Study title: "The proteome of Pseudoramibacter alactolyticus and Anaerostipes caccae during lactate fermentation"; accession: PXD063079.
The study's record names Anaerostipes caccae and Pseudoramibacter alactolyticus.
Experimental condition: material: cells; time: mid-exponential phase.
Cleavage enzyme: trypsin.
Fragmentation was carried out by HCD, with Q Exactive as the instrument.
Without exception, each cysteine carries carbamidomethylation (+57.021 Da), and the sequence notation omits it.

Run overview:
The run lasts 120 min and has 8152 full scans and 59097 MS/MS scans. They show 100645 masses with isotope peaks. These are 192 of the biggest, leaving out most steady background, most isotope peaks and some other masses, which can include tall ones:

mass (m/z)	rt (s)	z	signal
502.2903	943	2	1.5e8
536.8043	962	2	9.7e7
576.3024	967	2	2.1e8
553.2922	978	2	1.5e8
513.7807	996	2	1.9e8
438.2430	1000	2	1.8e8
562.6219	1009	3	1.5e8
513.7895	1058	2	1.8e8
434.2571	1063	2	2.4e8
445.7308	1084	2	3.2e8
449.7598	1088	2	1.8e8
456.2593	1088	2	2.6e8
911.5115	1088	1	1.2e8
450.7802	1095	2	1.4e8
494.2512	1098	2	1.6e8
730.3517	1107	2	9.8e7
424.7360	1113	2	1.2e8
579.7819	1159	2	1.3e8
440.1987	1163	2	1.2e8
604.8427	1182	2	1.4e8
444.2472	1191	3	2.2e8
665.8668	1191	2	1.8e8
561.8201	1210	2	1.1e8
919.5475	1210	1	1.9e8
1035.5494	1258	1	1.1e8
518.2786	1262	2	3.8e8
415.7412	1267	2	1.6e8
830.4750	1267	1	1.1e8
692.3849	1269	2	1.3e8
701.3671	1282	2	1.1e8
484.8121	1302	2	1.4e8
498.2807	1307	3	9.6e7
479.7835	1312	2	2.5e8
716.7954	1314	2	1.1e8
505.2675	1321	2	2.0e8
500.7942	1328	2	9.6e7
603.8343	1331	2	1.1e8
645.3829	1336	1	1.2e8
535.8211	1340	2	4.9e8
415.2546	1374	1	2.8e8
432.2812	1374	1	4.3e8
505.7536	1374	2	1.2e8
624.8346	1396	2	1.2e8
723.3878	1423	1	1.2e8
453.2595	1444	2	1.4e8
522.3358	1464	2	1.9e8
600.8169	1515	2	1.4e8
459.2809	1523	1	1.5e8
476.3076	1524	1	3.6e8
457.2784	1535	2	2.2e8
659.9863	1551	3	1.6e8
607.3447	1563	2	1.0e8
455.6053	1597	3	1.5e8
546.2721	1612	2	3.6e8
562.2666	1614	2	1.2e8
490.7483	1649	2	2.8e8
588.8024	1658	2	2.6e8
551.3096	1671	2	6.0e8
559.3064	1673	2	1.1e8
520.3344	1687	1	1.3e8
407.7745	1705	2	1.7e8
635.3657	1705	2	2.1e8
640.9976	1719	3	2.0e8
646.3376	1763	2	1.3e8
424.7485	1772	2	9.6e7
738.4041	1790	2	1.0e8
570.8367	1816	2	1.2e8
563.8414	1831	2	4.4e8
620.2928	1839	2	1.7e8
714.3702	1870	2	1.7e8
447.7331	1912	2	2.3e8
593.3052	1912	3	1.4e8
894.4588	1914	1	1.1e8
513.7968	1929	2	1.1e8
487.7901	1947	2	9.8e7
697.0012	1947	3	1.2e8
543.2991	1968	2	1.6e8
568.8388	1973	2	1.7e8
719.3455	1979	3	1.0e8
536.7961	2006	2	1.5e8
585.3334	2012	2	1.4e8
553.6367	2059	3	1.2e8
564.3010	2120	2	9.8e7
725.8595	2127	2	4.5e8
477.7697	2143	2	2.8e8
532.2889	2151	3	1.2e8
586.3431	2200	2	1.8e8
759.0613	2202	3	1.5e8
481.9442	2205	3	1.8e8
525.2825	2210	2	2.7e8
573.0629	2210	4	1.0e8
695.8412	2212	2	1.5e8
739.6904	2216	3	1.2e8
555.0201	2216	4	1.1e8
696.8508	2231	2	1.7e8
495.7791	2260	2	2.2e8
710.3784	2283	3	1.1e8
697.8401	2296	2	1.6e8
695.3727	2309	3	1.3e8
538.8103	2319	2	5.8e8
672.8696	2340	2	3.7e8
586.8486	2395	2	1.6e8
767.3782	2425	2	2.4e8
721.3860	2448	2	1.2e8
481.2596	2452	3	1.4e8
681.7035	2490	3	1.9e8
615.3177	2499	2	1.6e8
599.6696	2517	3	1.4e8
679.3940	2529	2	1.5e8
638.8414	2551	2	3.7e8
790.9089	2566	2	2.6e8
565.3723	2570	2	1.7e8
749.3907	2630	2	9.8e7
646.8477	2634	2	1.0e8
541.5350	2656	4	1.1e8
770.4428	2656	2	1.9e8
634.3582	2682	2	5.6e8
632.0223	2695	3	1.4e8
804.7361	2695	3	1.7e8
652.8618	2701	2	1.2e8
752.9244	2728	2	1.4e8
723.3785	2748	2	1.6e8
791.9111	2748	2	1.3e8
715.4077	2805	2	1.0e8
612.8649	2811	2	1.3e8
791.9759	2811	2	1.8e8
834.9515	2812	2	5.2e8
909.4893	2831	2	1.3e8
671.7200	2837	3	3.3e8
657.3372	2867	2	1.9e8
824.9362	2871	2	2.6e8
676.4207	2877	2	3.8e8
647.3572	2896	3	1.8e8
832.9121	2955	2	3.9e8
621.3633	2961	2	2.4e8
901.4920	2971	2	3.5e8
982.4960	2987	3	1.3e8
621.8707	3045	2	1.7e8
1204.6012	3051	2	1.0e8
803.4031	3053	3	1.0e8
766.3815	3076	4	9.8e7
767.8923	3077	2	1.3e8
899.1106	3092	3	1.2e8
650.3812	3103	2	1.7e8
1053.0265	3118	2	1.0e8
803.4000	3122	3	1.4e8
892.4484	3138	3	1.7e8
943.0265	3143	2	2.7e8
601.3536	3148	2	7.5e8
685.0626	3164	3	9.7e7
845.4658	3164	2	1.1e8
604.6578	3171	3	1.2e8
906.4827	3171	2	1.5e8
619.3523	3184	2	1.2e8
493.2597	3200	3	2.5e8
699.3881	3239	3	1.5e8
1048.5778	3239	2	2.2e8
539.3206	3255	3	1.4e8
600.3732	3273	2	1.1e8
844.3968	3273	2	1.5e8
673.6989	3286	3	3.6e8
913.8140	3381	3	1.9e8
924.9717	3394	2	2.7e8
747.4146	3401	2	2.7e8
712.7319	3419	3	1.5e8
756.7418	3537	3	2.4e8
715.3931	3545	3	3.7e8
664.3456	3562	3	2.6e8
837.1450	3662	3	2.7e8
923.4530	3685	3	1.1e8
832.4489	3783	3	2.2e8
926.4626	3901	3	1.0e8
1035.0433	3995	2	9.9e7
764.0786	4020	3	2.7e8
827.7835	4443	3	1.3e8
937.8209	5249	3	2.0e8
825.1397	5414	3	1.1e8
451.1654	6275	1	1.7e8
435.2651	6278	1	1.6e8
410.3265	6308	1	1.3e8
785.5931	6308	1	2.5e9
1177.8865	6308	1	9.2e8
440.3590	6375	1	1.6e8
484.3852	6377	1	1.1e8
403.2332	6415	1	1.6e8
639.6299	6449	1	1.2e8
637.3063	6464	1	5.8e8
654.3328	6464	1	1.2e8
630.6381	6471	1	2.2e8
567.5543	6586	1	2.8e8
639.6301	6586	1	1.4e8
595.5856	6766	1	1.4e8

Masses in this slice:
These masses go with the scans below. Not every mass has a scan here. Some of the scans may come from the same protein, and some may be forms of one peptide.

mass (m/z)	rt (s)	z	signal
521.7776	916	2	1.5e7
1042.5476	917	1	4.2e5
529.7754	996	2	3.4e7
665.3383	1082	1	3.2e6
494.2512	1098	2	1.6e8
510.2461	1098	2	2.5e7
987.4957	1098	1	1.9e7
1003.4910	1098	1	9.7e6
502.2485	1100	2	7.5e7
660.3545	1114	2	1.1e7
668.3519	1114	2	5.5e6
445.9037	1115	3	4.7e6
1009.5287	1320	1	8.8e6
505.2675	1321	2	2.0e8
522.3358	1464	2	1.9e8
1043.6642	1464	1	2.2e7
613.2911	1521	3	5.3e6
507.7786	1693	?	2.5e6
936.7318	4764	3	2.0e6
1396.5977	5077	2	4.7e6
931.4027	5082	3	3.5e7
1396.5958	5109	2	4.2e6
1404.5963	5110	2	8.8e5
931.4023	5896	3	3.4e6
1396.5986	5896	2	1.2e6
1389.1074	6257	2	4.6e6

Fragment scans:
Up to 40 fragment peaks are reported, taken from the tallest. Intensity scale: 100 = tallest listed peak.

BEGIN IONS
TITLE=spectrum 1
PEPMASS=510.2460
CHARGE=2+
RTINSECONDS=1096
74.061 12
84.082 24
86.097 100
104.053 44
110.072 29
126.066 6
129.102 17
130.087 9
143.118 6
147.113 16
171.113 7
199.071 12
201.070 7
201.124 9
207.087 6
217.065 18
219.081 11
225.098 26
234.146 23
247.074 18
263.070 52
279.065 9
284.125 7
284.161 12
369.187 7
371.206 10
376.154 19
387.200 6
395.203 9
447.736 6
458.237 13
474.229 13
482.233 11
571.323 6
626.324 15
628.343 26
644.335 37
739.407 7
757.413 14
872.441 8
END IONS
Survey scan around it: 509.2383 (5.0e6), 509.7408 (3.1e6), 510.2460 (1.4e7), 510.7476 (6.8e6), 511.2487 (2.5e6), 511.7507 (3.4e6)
Top hit: M(+15.99)DLGLSH(+15.99)SK
Confidence: likely, 70%
Protein: Acyl-CoA dehydrogenase, C-terminal domain protein (ANACAC_01346, B0MCQ4, Anaerostipes caccae), if the peptide is right
Assigned peaks: y1 at 147.113, y2 at 234.146, y3 at 387.200, y4 at 474.229, y6 at 644.335, y7 at 757.413, y8 at 872.441, b2 at 263.070, b3 at 376.154, y1-H2O at 129.102, y1-NH3 at 130.087, y3-H2O at 369.187, y6-H2O at 626.324, y7-H2O at 739.407, b2-CH4SO at 199.071, internal-LG-CO at 143.118, internal-LG at 171.113, internal-LS at 201.124, Imm-K-NH3 at 84.082, Imm-L/I at 86.097, Imm-M at 104.053, Imm-H at 110.072

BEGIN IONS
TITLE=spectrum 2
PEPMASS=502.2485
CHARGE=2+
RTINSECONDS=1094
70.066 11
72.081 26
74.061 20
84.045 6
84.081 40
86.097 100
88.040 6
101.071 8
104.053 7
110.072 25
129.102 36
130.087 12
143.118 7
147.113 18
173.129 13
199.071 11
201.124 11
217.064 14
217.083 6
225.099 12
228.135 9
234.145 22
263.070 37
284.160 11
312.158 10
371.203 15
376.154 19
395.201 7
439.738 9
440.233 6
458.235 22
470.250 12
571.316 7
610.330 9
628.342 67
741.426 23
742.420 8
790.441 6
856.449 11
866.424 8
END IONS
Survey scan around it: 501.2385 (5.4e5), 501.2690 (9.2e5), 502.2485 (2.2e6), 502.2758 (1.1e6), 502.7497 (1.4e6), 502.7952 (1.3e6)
Top hit: M(+15.99)DLGLSHSK
Confidence: near certain, 99%
Protein: Acyl-CoA dehydrogenase, C-terminal domain protein (ANACAC_01346, B0MCQ4, Anaerostipes caccae)
Assigned peaks: y1 at 147.113, y2 at 234.145, y3 at 371.203, y4 at 458.235, y5 at 571.316, y6 at 628.342, y7 at 741.426, y8 at 856.449, b2 at 263.070, b3 at 376.154, y1-H2O at 129.102, y1-NH3 at 130.087, y6-H2O at 610.330, b2-CH4SO at 199.071, b3-CH4SO at 312.158, parent-CH4SO++ at 470.250, internal-LS-CO at 173.129, internal-LS at 201.124, internal-SH at 225.099, internal-GLSH at 395.201, Imm-K-NH3 at 84.081, Imm-L/I at 86.097, Imm-D at 88.040, Imm-M at 104.053, Imm-H at 110.072

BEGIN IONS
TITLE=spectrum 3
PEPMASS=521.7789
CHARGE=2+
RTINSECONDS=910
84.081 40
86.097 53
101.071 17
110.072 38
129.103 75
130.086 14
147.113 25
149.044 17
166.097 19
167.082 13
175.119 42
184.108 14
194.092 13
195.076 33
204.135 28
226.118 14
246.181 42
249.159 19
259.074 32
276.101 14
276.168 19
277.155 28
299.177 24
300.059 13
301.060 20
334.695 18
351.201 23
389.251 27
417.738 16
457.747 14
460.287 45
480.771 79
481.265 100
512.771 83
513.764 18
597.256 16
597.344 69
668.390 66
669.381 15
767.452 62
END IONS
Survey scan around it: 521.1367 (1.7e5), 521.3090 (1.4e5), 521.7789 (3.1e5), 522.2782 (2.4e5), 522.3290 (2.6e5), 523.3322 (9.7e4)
Top hit: QM(+15.99)VAHALTR
Confidence: near certain, 99%
Protein: Acyl-CoA dehydrogenase, C-terminal domain protein (ANACAC_01346, B0MCQ4, Anaerostipes caccae)
Assigned peaks: y1 at 175.119, y2 at 276.168, y3 at 389.251, y4 at 460.287, y5 at 597.344, y5++ at 299.177, y6++ at 334.695, y7 at 767.452, y8++ at 457.747, b2 at 276.101, b2-NH3 at 259.074, a1 at 101.071, parent-H2O++ at 512.771, Imm-L/I at 86.097, Imm-H at 110.072

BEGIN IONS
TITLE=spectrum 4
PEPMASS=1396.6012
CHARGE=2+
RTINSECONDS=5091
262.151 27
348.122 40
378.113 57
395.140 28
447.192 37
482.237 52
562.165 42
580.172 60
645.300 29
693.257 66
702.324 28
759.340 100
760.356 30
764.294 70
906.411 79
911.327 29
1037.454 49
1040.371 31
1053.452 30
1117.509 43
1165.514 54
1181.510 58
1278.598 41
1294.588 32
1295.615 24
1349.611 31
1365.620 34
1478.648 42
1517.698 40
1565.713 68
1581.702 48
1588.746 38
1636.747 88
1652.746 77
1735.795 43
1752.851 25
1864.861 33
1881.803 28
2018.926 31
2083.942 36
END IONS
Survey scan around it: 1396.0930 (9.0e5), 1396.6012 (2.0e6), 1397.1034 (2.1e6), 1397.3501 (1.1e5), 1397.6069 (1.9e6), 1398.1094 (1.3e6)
Top hit: CYASDIAM(+15.99)EVASEAIQMFGGYGYSR
Confidence: near certain, 99%
Protein: Acyl-CoA dehydrogenase, C-terminal domain protein (ANACAC_01346, B0MCQ4, Anaerostipes caccae)
Assigned peaks: y2 at 262.151, y4 at 482.237, y5 at 645.300, y6 at 702.324, y7 at 759.340, y8 at 906.411, y9 at 1037.454, y10 at 1165.514, y11 at 1278.598, y14 at 1565.713, y15 at 1636.747, y16 at 1735.795, y17 at 1864.861, b3 at 395.140, y19-CH4SO at 2018.926, internal-AM(+15.99)E at 348.122, internal-DIAM(+15.99) at 447.192

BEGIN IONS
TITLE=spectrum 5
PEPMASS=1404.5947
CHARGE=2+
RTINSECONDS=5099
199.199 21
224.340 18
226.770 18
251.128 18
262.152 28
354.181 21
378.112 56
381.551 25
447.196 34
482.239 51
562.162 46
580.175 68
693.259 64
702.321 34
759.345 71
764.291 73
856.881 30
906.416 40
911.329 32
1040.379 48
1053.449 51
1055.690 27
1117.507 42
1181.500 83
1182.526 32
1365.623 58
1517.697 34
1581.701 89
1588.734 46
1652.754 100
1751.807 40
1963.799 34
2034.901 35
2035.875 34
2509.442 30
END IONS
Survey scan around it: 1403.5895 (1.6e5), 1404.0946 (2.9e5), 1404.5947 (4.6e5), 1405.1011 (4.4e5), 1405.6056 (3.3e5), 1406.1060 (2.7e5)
Compared with scan 4, the neutral mass is about 15.99 Da heavier. The peaks in common include that scan's y2, y4, y6, y7 and y8. Moved by the same mass: scan 4's y9 to 1053.449, y10 to 1181.500, y14 to 1581.701, y15 to 1652.754, y16 to 1751.807.
Top hit: CYASDIAM(+15.99)EVASEAIQM(+15.99)FGGYGYSR
Confidence: very likely, 90%
Protein: Acyl-CoA dehydrogenase, C-terminal domain protein (ANACAC_01346, B0MCQ4, Anaerostipes caccae)
Assigned peaks: y2 at 262.152, y4 at 482.239, y6 at 702.321, y7 at 759.345, y8 at 906.416, y9 at 1053.449, y10 at 1181.500, y12 at 1365.623, y14 at 1581.701, y15 at 1652.754, y16 at 1751.807, y10-CH4SO at 1117.507, internal-DIAM(+15.99) at 447.196

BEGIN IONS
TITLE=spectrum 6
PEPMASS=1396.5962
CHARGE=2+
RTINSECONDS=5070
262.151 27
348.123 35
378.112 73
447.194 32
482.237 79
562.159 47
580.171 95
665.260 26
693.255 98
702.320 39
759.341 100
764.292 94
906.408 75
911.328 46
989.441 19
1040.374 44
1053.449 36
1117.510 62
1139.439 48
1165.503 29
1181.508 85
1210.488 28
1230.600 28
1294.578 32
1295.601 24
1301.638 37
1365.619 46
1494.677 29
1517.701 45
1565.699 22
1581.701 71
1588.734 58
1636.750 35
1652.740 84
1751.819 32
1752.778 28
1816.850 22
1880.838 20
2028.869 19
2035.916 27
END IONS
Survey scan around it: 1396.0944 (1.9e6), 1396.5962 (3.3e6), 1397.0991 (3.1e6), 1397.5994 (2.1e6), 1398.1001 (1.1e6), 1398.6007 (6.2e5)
The same precursor as scan 4 and at about the same time. A modification may sit on another residue here, which would move the fragments between the two sites. Recurring here: that scan's y2, y4, y6, y7 and y8.
Top hit: CYASDIAMEVASEAIQM(+15.99)FGGYGYSR
Confidence: very likely, 90%
Protein: Acyl-CoA dehydrogenase, C-terminal domain protein (ANACAC_01346, B0MCQ4, Anaerostipes caccae)
Assigned peaks: y2 at 262.151, y4 at 482.237, y6 at 702.320, y7 at 759.341, y8 at 906.408, y9 at 1053.449, y10 at 1181.508, y11 at 1294.578, y12 at 1365.619, y13 at 1494.677, y14 at 1581.701, y15 at 1652.740, y16 at 1751.819, y17 at 1880.838, y9-CH4SO at 989.441, y10-CH4SO at 1117.510, y14-CH4SO at 1517.701, y15-CH4SO at 1588.734, y17-CH4SO at 1816.850

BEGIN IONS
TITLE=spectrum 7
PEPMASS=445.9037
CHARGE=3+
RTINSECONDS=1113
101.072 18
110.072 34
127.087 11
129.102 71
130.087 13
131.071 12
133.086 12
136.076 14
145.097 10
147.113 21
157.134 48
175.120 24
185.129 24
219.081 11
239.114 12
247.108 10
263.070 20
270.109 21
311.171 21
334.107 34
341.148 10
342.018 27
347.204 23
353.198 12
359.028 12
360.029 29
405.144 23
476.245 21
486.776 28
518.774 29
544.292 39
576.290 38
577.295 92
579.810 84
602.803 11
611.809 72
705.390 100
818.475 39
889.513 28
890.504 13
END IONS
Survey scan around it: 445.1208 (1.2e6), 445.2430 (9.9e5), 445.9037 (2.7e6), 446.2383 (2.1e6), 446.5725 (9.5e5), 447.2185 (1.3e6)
Top hit: IADM(+15.99)AIKTETAR
Confidence: near certain, 99%
Protein: Acyl-CoA dehydrogenase, C-terminal domain protein (ANACAC_01346, B0MCQ4, Anaerostipes caccae)
Assigned peaks: y1 at 175.120, y3 at 347.204, y4 at 476.245, y5 at 577.295, y6 at 705.390, y6++ at 353.198, y7 at 818.475, y8 at 889.513, y9++ at 518.774, y10++ at 576.290, y11++ at 611.809, b2 at 185.129, y9-CH4SO++ at 486.776, y10-CH4SO++ at 544.292, y11-CH4SO++ at 579.810, y11-H2O++ at 602.803, a2 at 157.134, internal-M(+15.99)A at 219.081, internal-DM(+15.99) at 263.070, internal-ADM(+15.99) at 334.107, internal-ADM(+15.99)A at 405.144

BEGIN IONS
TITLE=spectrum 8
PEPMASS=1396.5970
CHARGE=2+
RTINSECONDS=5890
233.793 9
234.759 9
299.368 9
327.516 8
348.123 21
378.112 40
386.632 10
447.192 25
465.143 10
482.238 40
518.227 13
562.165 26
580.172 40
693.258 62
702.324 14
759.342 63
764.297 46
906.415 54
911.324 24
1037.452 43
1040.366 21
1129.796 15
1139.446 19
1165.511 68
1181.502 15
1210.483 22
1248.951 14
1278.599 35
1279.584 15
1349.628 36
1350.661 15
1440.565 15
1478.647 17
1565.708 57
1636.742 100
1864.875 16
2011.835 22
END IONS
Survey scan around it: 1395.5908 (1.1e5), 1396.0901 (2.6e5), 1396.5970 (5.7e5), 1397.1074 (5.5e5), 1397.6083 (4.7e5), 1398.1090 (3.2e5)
Same precursor as scan 6, but 14 min later. A modification may sit on another residue here, which would move the fragments between the two sites. The peaks in common include scan 6's y4, y6, y7 and y8.
Top hit: CYASDIAM(+15.99)EVASEAIQMFGGYGYSR
Confidence: very likely, 90%
Protein: Acyl-CoA dehydrogenase, C-terminal domain protein (ANACAC_01346, B0MCQ4, Anaerostipes caccae)
Assigned peaks: y4 at 482.238, y6 at 702.324, y7 at 759.342, y8 at 906.415, y9 at 1037.452, y10 at 1165.511, y11 at 1278.599, y12 at 1349.628, y14 at 1565.708, y15 at 1636.742, y17 at 1864.875, internal-AM(+15.99)E at 348.123, internal-DIAM(+15.99) at 447.192

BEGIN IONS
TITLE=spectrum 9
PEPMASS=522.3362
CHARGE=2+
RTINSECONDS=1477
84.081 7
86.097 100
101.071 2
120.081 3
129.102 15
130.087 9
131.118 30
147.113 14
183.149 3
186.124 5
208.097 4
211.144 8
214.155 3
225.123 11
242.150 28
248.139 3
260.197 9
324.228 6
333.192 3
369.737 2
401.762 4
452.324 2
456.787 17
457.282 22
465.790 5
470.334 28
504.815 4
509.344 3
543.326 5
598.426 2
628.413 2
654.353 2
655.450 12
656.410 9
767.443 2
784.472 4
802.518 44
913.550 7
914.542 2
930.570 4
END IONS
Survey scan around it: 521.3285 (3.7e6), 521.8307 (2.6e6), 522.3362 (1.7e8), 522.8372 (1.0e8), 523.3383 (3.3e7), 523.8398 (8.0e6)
Top hit: IQFGKPIIK
Confidence: near certain, 99%
Protein: Acyl-CoA dehydrogenase, C-terminal domain protein (ANACAC_01346, B0MCQ4, Anaerostipes caccae)
Assigned peaks: y1 at 147.113, y2 at 260.197, y4 at 470.334, y5 at 598.426, y6 at 655.450, y7 at 802.518, y7++ at 401.762, y8 at 930.570, y8++ at 465.790, b2 at 242.150, b7 at 784.472, y1-H2O at 129.102, y1-NH3 at 130.087, y4-H2O at 452.324, y8-NH3 at 913.550, y8-NH3++ at 457.282, b2-NH3 at 225.123, b7-NH3 at 767.443, a2 at 214.155, internal-PI-CO at 183.149, internal-GK at 186.124, internal-PI at 211.144, internal-PII at 324.228, internal-FGK at 333.192, Imm-K-NH3 at 84.081, Imm-L/I at 86.097, Imm-Q at 101.071, Imm-F at 120.081

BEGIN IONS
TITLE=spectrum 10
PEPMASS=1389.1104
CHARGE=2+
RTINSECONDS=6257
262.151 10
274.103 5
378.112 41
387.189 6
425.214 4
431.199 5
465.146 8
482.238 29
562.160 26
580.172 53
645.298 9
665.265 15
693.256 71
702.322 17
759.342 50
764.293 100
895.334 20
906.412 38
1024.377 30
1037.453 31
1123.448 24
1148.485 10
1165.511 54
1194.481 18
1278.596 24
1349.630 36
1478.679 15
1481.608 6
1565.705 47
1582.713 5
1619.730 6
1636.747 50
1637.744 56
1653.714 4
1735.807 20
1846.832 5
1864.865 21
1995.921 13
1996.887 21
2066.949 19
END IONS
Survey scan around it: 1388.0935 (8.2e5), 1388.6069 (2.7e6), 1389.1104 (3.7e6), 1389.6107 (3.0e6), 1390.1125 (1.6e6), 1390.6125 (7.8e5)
Top hit: CYASDIAMEVASEAIQMFGGYGYSR selected as M+1
Confidence: near certain, 99%
Protein: Acyl-CoA dehydrogenase, C-terminal domain protein (ANACAC_01346, B0MCQ4, Anaerostipes caccae)
Assigned peaks: y2 at 262.151, y3 at 425.214, y4 at 482.238, y5 at 645.298, y6 at 702.322, y7 at 759.342, y8 at 906.412, y9 at 1037.453, y10 at 1165.511, y11 at 1278.596, y12 at 1349.630, y13 at 1478.679, y14 at 1565.705, y15 at 1636.747, y16 at 1735.807, y17 at 1864.865, y18 at 1995.921, y19 at 2066.949, y10-NH3 at 1148.485, y15-NH3 at 1619.730, y17-H2O at 1846.832, internal-ASD at 274.103, internal-ASDI at 387.189, internal-DIAM at 431.199, y15 M+1 at 1637.744

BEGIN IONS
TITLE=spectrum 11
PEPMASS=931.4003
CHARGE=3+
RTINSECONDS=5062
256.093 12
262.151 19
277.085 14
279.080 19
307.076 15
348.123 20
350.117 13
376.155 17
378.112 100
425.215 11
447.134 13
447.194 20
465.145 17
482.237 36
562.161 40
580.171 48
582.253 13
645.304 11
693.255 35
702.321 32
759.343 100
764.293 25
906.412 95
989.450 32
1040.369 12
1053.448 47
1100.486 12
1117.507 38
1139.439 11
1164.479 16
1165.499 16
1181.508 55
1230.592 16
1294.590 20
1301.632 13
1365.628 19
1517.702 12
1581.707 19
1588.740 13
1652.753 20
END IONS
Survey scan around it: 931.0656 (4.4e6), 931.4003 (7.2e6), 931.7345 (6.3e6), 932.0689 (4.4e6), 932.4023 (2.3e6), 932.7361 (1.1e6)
The same neutral mass as scan 8, in a different charge state, but 14 min earlier. A modification may sit on another residue here, which would move the fragments between the two sites. The peaks in common include that scan's y4, y6, y7 and y8.
Top hit: CYASDIAMEVASEAIQM(+15.99)FGGYGYSR
Confidence: very likely, 90%
Protein: Acyl-CoA dehydrogenase, C-terminal domain protein (ANACAC_01346, B0MCQ4, Anaerostipes caccae)
Assigned peaks: y2 at 262.151, y3 at 425.215, y4 at 482.237, y5 at 645.304, y6 at 702.321, y7 at 759.343, y8 at 906.412, y9 at 1053.448, y10 at 1181.508, y11 at 1294.590, y12 at 1365.628, y14 at 1581.707, y15 at 1652.753, y9-CH4SO at 989.450, y10-CH4SO at 1117.507, y10-NH3 at 1164.479, y10-H2O++ at 582.253, y11-CH4SO at 1230.592, y12-CH4SO at 1301.632, y14-CH4SO at 1517.702, y15-CH4SO at 1588.740

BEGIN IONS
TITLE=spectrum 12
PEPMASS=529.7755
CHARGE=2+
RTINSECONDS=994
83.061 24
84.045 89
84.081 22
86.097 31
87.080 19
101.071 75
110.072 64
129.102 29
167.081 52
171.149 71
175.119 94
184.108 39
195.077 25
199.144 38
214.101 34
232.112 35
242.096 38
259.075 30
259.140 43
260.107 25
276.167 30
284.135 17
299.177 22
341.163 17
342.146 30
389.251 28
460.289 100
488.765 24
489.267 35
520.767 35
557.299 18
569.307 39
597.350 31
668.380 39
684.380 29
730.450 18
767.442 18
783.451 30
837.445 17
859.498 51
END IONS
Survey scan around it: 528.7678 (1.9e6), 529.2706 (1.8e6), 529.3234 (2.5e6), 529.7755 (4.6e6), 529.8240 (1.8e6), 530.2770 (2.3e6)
Top hit: unassigned

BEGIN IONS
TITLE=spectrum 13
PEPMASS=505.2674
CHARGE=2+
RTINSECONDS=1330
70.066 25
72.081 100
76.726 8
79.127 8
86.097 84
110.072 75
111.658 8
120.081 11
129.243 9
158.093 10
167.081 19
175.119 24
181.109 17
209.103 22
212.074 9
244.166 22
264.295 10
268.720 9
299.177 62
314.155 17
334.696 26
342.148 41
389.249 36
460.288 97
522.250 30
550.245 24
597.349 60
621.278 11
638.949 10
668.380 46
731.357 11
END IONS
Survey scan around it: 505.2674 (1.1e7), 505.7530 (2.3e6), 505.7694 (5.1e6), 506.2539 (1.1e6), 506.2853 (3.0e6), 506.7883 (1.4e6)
Against scan 3, the neutral mass is about 33.02 Da lighter. Recurring here: scan 3's y1, y3, y4, y5, y5++ and y6++.
Top hit: (-17.03)-QMVAHALTR
Confidence: near certain, 99%
Protein: Acyl-CoA dehydrogenase, C-terminal domain protein (ANACAC_01346, B0MCQ4, Anaerostipes caccae)
Assigned peaks: y1 at 175.119, y3 at 389.249, y4 at 460.288, y5 at 597.349, y5++ at 299.177, y6 at 668.380, y6++ at 334.696, b3 at 342.148, b5 at 550.245, b6 at 621.278, y1-NH3 at 158.093, a3 at 314.155, a5 at 522.250, internal-AH-CO at 181.109, internal-AH at 209.103, Imm-V at 72.081, Imm-L/I at 86.097, Imm-H at 110.072

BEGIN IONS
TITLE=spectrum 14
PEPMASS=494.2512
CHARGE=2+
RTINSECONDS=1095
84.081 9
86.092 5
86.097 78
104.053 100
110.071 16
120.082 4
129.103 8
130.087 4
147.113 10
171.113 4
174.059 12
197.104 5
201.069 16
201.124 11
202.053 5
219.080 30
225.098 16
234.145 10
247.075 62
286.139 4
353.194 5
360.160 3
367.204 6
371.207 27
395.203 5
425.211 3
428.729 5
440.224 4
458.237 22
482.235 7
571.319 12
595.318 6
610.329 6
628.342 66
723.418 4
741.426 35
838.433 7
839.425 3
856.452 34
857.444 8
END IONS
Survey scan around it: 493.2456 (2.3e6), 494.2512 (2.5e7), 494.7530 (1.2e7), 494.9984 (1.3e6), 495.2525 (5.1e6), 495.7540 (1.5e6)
Against scan 2, this peptide measures about 15.99 Da lighter. Shared peaks include that scan's y1, y2, y3, y4, y5, y6, y7 and y8. Moved by the same mass: that scan's b2 to 247.075, b3 to 360.160.
Top hit: MDLGLSHSK
Confidence: near certain, 99%
Protein: Acyl-CoA dehydrogenase, C-terminal domain protein (ANACAC_01346, B0MCQ4, Anaerostipes caccae)
Assigned peaks: y1 at 147.113, y2 at 234.145, y3 at 371.207, y4 at 458.237, y5 at 571.319, y6 at 628.342, y7 at 741.426, y8 at 856.452, y8++ at 428.729, b2 at 247.075, b3 at 360.160, y1-H2O at 129.103, y1-NH3 at 130.087, y3-H2O at 353.194, y4-H2O at 440.224, y6-H2O at 610.329, y7-H2O at 723.418, y8-NH3 at 839.425, a2 at 219.080, internal-LG at 171.113, internal-SH-CO at 197.104, internal-LS at 201.124, internal-SH at 225.098, internal-DLG at 286.139, internal-GLSH at 395.203, internal-LSHS at 425.211, Imm-K-NH3 at 84.081, Imm-L/I at 86.097, Imm-M at 104.053, Imm-H at 110.071

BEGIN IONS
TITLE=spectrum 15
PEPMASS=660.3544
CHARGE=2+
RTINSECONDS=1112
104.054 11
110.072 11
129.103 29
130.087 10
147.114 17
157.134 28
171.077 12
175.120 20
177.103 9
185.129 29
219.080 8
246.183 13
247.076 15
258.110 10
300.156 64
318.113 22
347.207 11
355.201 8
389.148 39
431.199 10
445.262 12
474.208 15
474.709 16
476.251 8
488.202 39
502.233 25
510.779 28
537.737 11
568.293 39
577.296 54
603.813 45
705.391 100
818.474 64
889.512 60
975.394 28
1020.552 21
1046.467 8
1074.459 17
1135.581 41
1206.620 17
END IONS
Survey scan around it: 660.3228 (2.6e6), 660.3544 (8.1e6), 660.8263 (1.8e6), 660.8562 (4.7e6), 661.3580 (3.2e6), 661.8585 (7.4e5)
Compared with scan 7, this peptide measures about 16.00 Da lighter. Shared peaks include that scan's b2, y1, y3, y4, y5, y6, y7 and y8. Moved by the same mass, divided by the ion's charge: scan 7's y9++ to 510.779, y10++ to 568.293, y11++ to 603.813.
Top hit: IADMAIKTETAR
Confidence: near certain, 99%
Protein: Acyl-CoA dehydrogenase, C-terminal domain protein (ANACAC_01346, B0MCQ4, Anaerostipes caccae)
Assigned peaks: y1 at 175.120, y3 at 347.207, y4 at 476.251, y5 at 577.296, y6 at 705.391, y7 at 818.474, y8 at 889.512, y8++ at 445.262, y9 at 1020.552, y9++ at 510.779, y10 at 1135.581, y10++ at 568.293, y11 at 1206.620, y11++ at 603.813, b2 at 185.129, b3 at 300.156, b4 at 431.199, b5 at 502.233, a2 at 157.134, internal-DM-CO at 219.080, internal-DM at 247.076, internal-ADM at 318.113, internal-ADMA at 389.148, Imm-M at 104.054

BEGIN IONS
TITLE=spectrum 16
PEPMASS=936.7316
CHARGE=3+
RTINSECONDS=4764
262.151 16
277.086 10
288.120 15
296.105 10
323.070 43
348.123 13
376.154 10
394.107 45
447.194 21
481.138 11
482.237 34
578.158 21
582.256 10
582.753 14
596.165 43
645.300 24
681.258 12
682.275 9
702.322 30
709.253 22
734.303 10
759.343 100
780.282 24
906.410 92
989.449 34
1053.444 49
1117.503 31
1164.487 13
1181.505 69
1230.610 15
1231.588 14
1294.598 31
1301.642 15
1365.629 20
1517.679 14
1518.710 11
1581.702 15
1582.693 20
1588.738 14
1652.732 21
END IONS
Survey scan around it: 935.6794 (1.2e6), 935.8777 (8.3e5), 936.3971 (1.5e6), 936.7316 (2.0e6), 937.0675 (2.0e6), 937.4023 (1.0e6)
The same neutral mass as scan 5, in a different charge state, but 6 min earlier. Recurring here: that scan's y6, y7, y8, y9, y10, y12, y14 and y15.
Top hit: CYASDIAM(+15.99)EVASEAIQM(+15.99)FGGYGYSR
Confidence: very likely, 90%
Protein: Acyl-CoA dehydrogenase, C-terminal domain protein (ANACAC_01346, B0MCQ4, Anaerostipes caccae)
Assigned peaks: y2 at 262.151, y4 at 482.237, y5 at 645.300, y6 at 702.322, y7 at 759.343, y8 at 906.410, y9 at 1053.444, y10 at 1181.505, y11 at 1294.598, y12 at 1365.629, y14 at 1581.702, y15 at 1652.732, y9-CH4SO at 989.449, y10-CH4SO at 1117.503, y10-NH3 at 1164.487, y10-H2O++ at 582.256, y15-CH4SO at 1588.738, a2 at 296.105, internal-M(+15.99)E at 277.086, internal-ASE at 288.120, internal-AM(+15.99)E at 348.123, internal-M(+15.99)EV at 376.154, internal-DIAM(+15.99) at 447.194, y10-H2O++ M+1 at 582.753, y14 M+1 at 1582.693

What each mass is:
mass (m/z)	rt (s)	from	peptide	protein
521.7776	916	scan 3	QM(+15.99)VAHALTR	Acyl-CoA dehydrogenase, C-terminal domain protein (B0MCQ4)
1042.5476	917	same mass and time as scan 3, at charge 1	QM(+15.99)VAHALTR	Acyl-CoA dehydrogenase, C-terminal domain protein (B0MCQ4)
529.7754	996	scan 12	unknown	-
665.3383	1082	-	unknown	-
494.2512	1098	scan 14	MDLGLSHSK	Acyl-CoA dehydrogenase, C-terminal domain protein (B0MCQ4)
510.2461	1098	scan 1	M(+15.99)DLGLSH(+15.99)SK (uncertain)	Acyl-CoA dehydrogenase, C-terminal domain protein (B0MCQ4), if the peptide is right
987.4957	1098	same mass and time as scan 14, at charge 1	MDLGLSHSK	Acyl-CoA dehydrogenase, C-terminal domain protein (B0MCQ4)
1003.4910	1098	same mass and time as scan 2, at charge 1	M(+15.99)DLGLSHSK	Acyl-CoA dehydrogenase, C-terminal domain protein (B0MCQ4)
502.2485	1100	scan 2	M(+15.99)DLGLSHSK	Acyl-CoA dehydrogenase, C-terminal domain protein (B0MCQ4)
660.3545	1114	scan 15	IADMAIKTETAR	Acyl-CoA dehydrogenase, C-terminal domain protein (B0MCQ4)
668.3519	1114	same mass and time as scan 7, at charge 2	IADM(+15.99)AIKTETAR	Acyl-CoA dehydrogenase, C-terminal domain protein (B0MCQ4)
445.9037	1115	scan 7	IADM(+15.99)AIKTETAR	Acyl-CoA dehydrogenase, C-terminal domain protein (B0MCQ4)
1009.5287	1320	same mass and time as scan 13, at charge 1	(-17.03)-QMVAHALTR	Acyl-CoA dehydrogenase, C-terminal domain protein (B0MCQ4)
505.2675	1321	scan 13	(-17.03)-QMVAHALTR	Acyl-CoA dehydrogenase, C-terminal domain protein (B0MCQ4)
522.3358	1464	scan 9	IQFGKPIIK	Acyl-CoA dehydrogenase, C-terminal domain protein (B0MCQ4)
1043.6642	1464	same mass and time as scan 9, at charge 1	IQFGKPIIK	Acyl-CoA dehydrogenase, C-terminal domain protein (B0MCQ4)
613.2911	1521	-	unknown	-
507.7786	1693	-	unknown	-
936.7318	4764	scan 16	CYASDIAM(+15.99)EVASEAIQM(+15.99)FGGYGYSR	Acyl-CoA dehydrogenase, C-terminal domain protein (B0MCQ4)
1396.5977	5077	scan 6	CYASDIAMEVASEAIQM(+15.99)FGGYGYSR	Acyl-CoA dehydrogenase, C-terminal domain protein (B0MCQ4)
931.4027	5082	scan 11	CYASDIAMEVASEAIQM(+15.99)FGGYGYSR	Acyl-CoA dehydrogenase, C-terminal domain protein (B0MCQ4)
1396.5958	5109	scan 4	CYASDIAM(+15.99)EVASEAIQMFGGYGYSR	Acyl-CoA dehydrogenase, C-terminal domain protein (B0MCQ4)
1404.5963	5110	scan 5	CYASDIAM(+15.99)EVASEAIQM(+15.99)FGGYGYSR	Acyl-CoA dehydrogenase, C-terminal domain protein (B0MCQ4)
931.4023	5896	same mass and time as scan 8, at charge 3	CYASDIAM(+15.99)EVASEAIQMFGGYGYSR	Acyl-CoA dehydrogenase, C-terminal domain protein (B0MCQ4)
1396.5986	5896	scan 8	CYASDIAM(+15.99)EVASEAIQMFGGYGYSR	Acyl-CoA dehydrogenase, C-terminal domain protein (B0MCQ4)
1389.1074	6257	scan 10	CYASDIAMEVASEAIQMFGGYGYSR selected as M+1	Acyl-CoA dehydrogenase, C-terminal domain protein (B0MCQ4)

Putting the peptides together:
- Scans 2, 3, 4, 5, 6, 7, 8, 9, 10, 11, 13, 14, 15 and 16: 5 peptides of Acyl-CoA dehydrogenase, C-terminal domain protein (ANACAC_01346, B0MCQ4, Anaerostipes caccae). These scans cover residues 267-275, 283-312 and 319-343 of its 378 residues. Scan 1 may belong here too.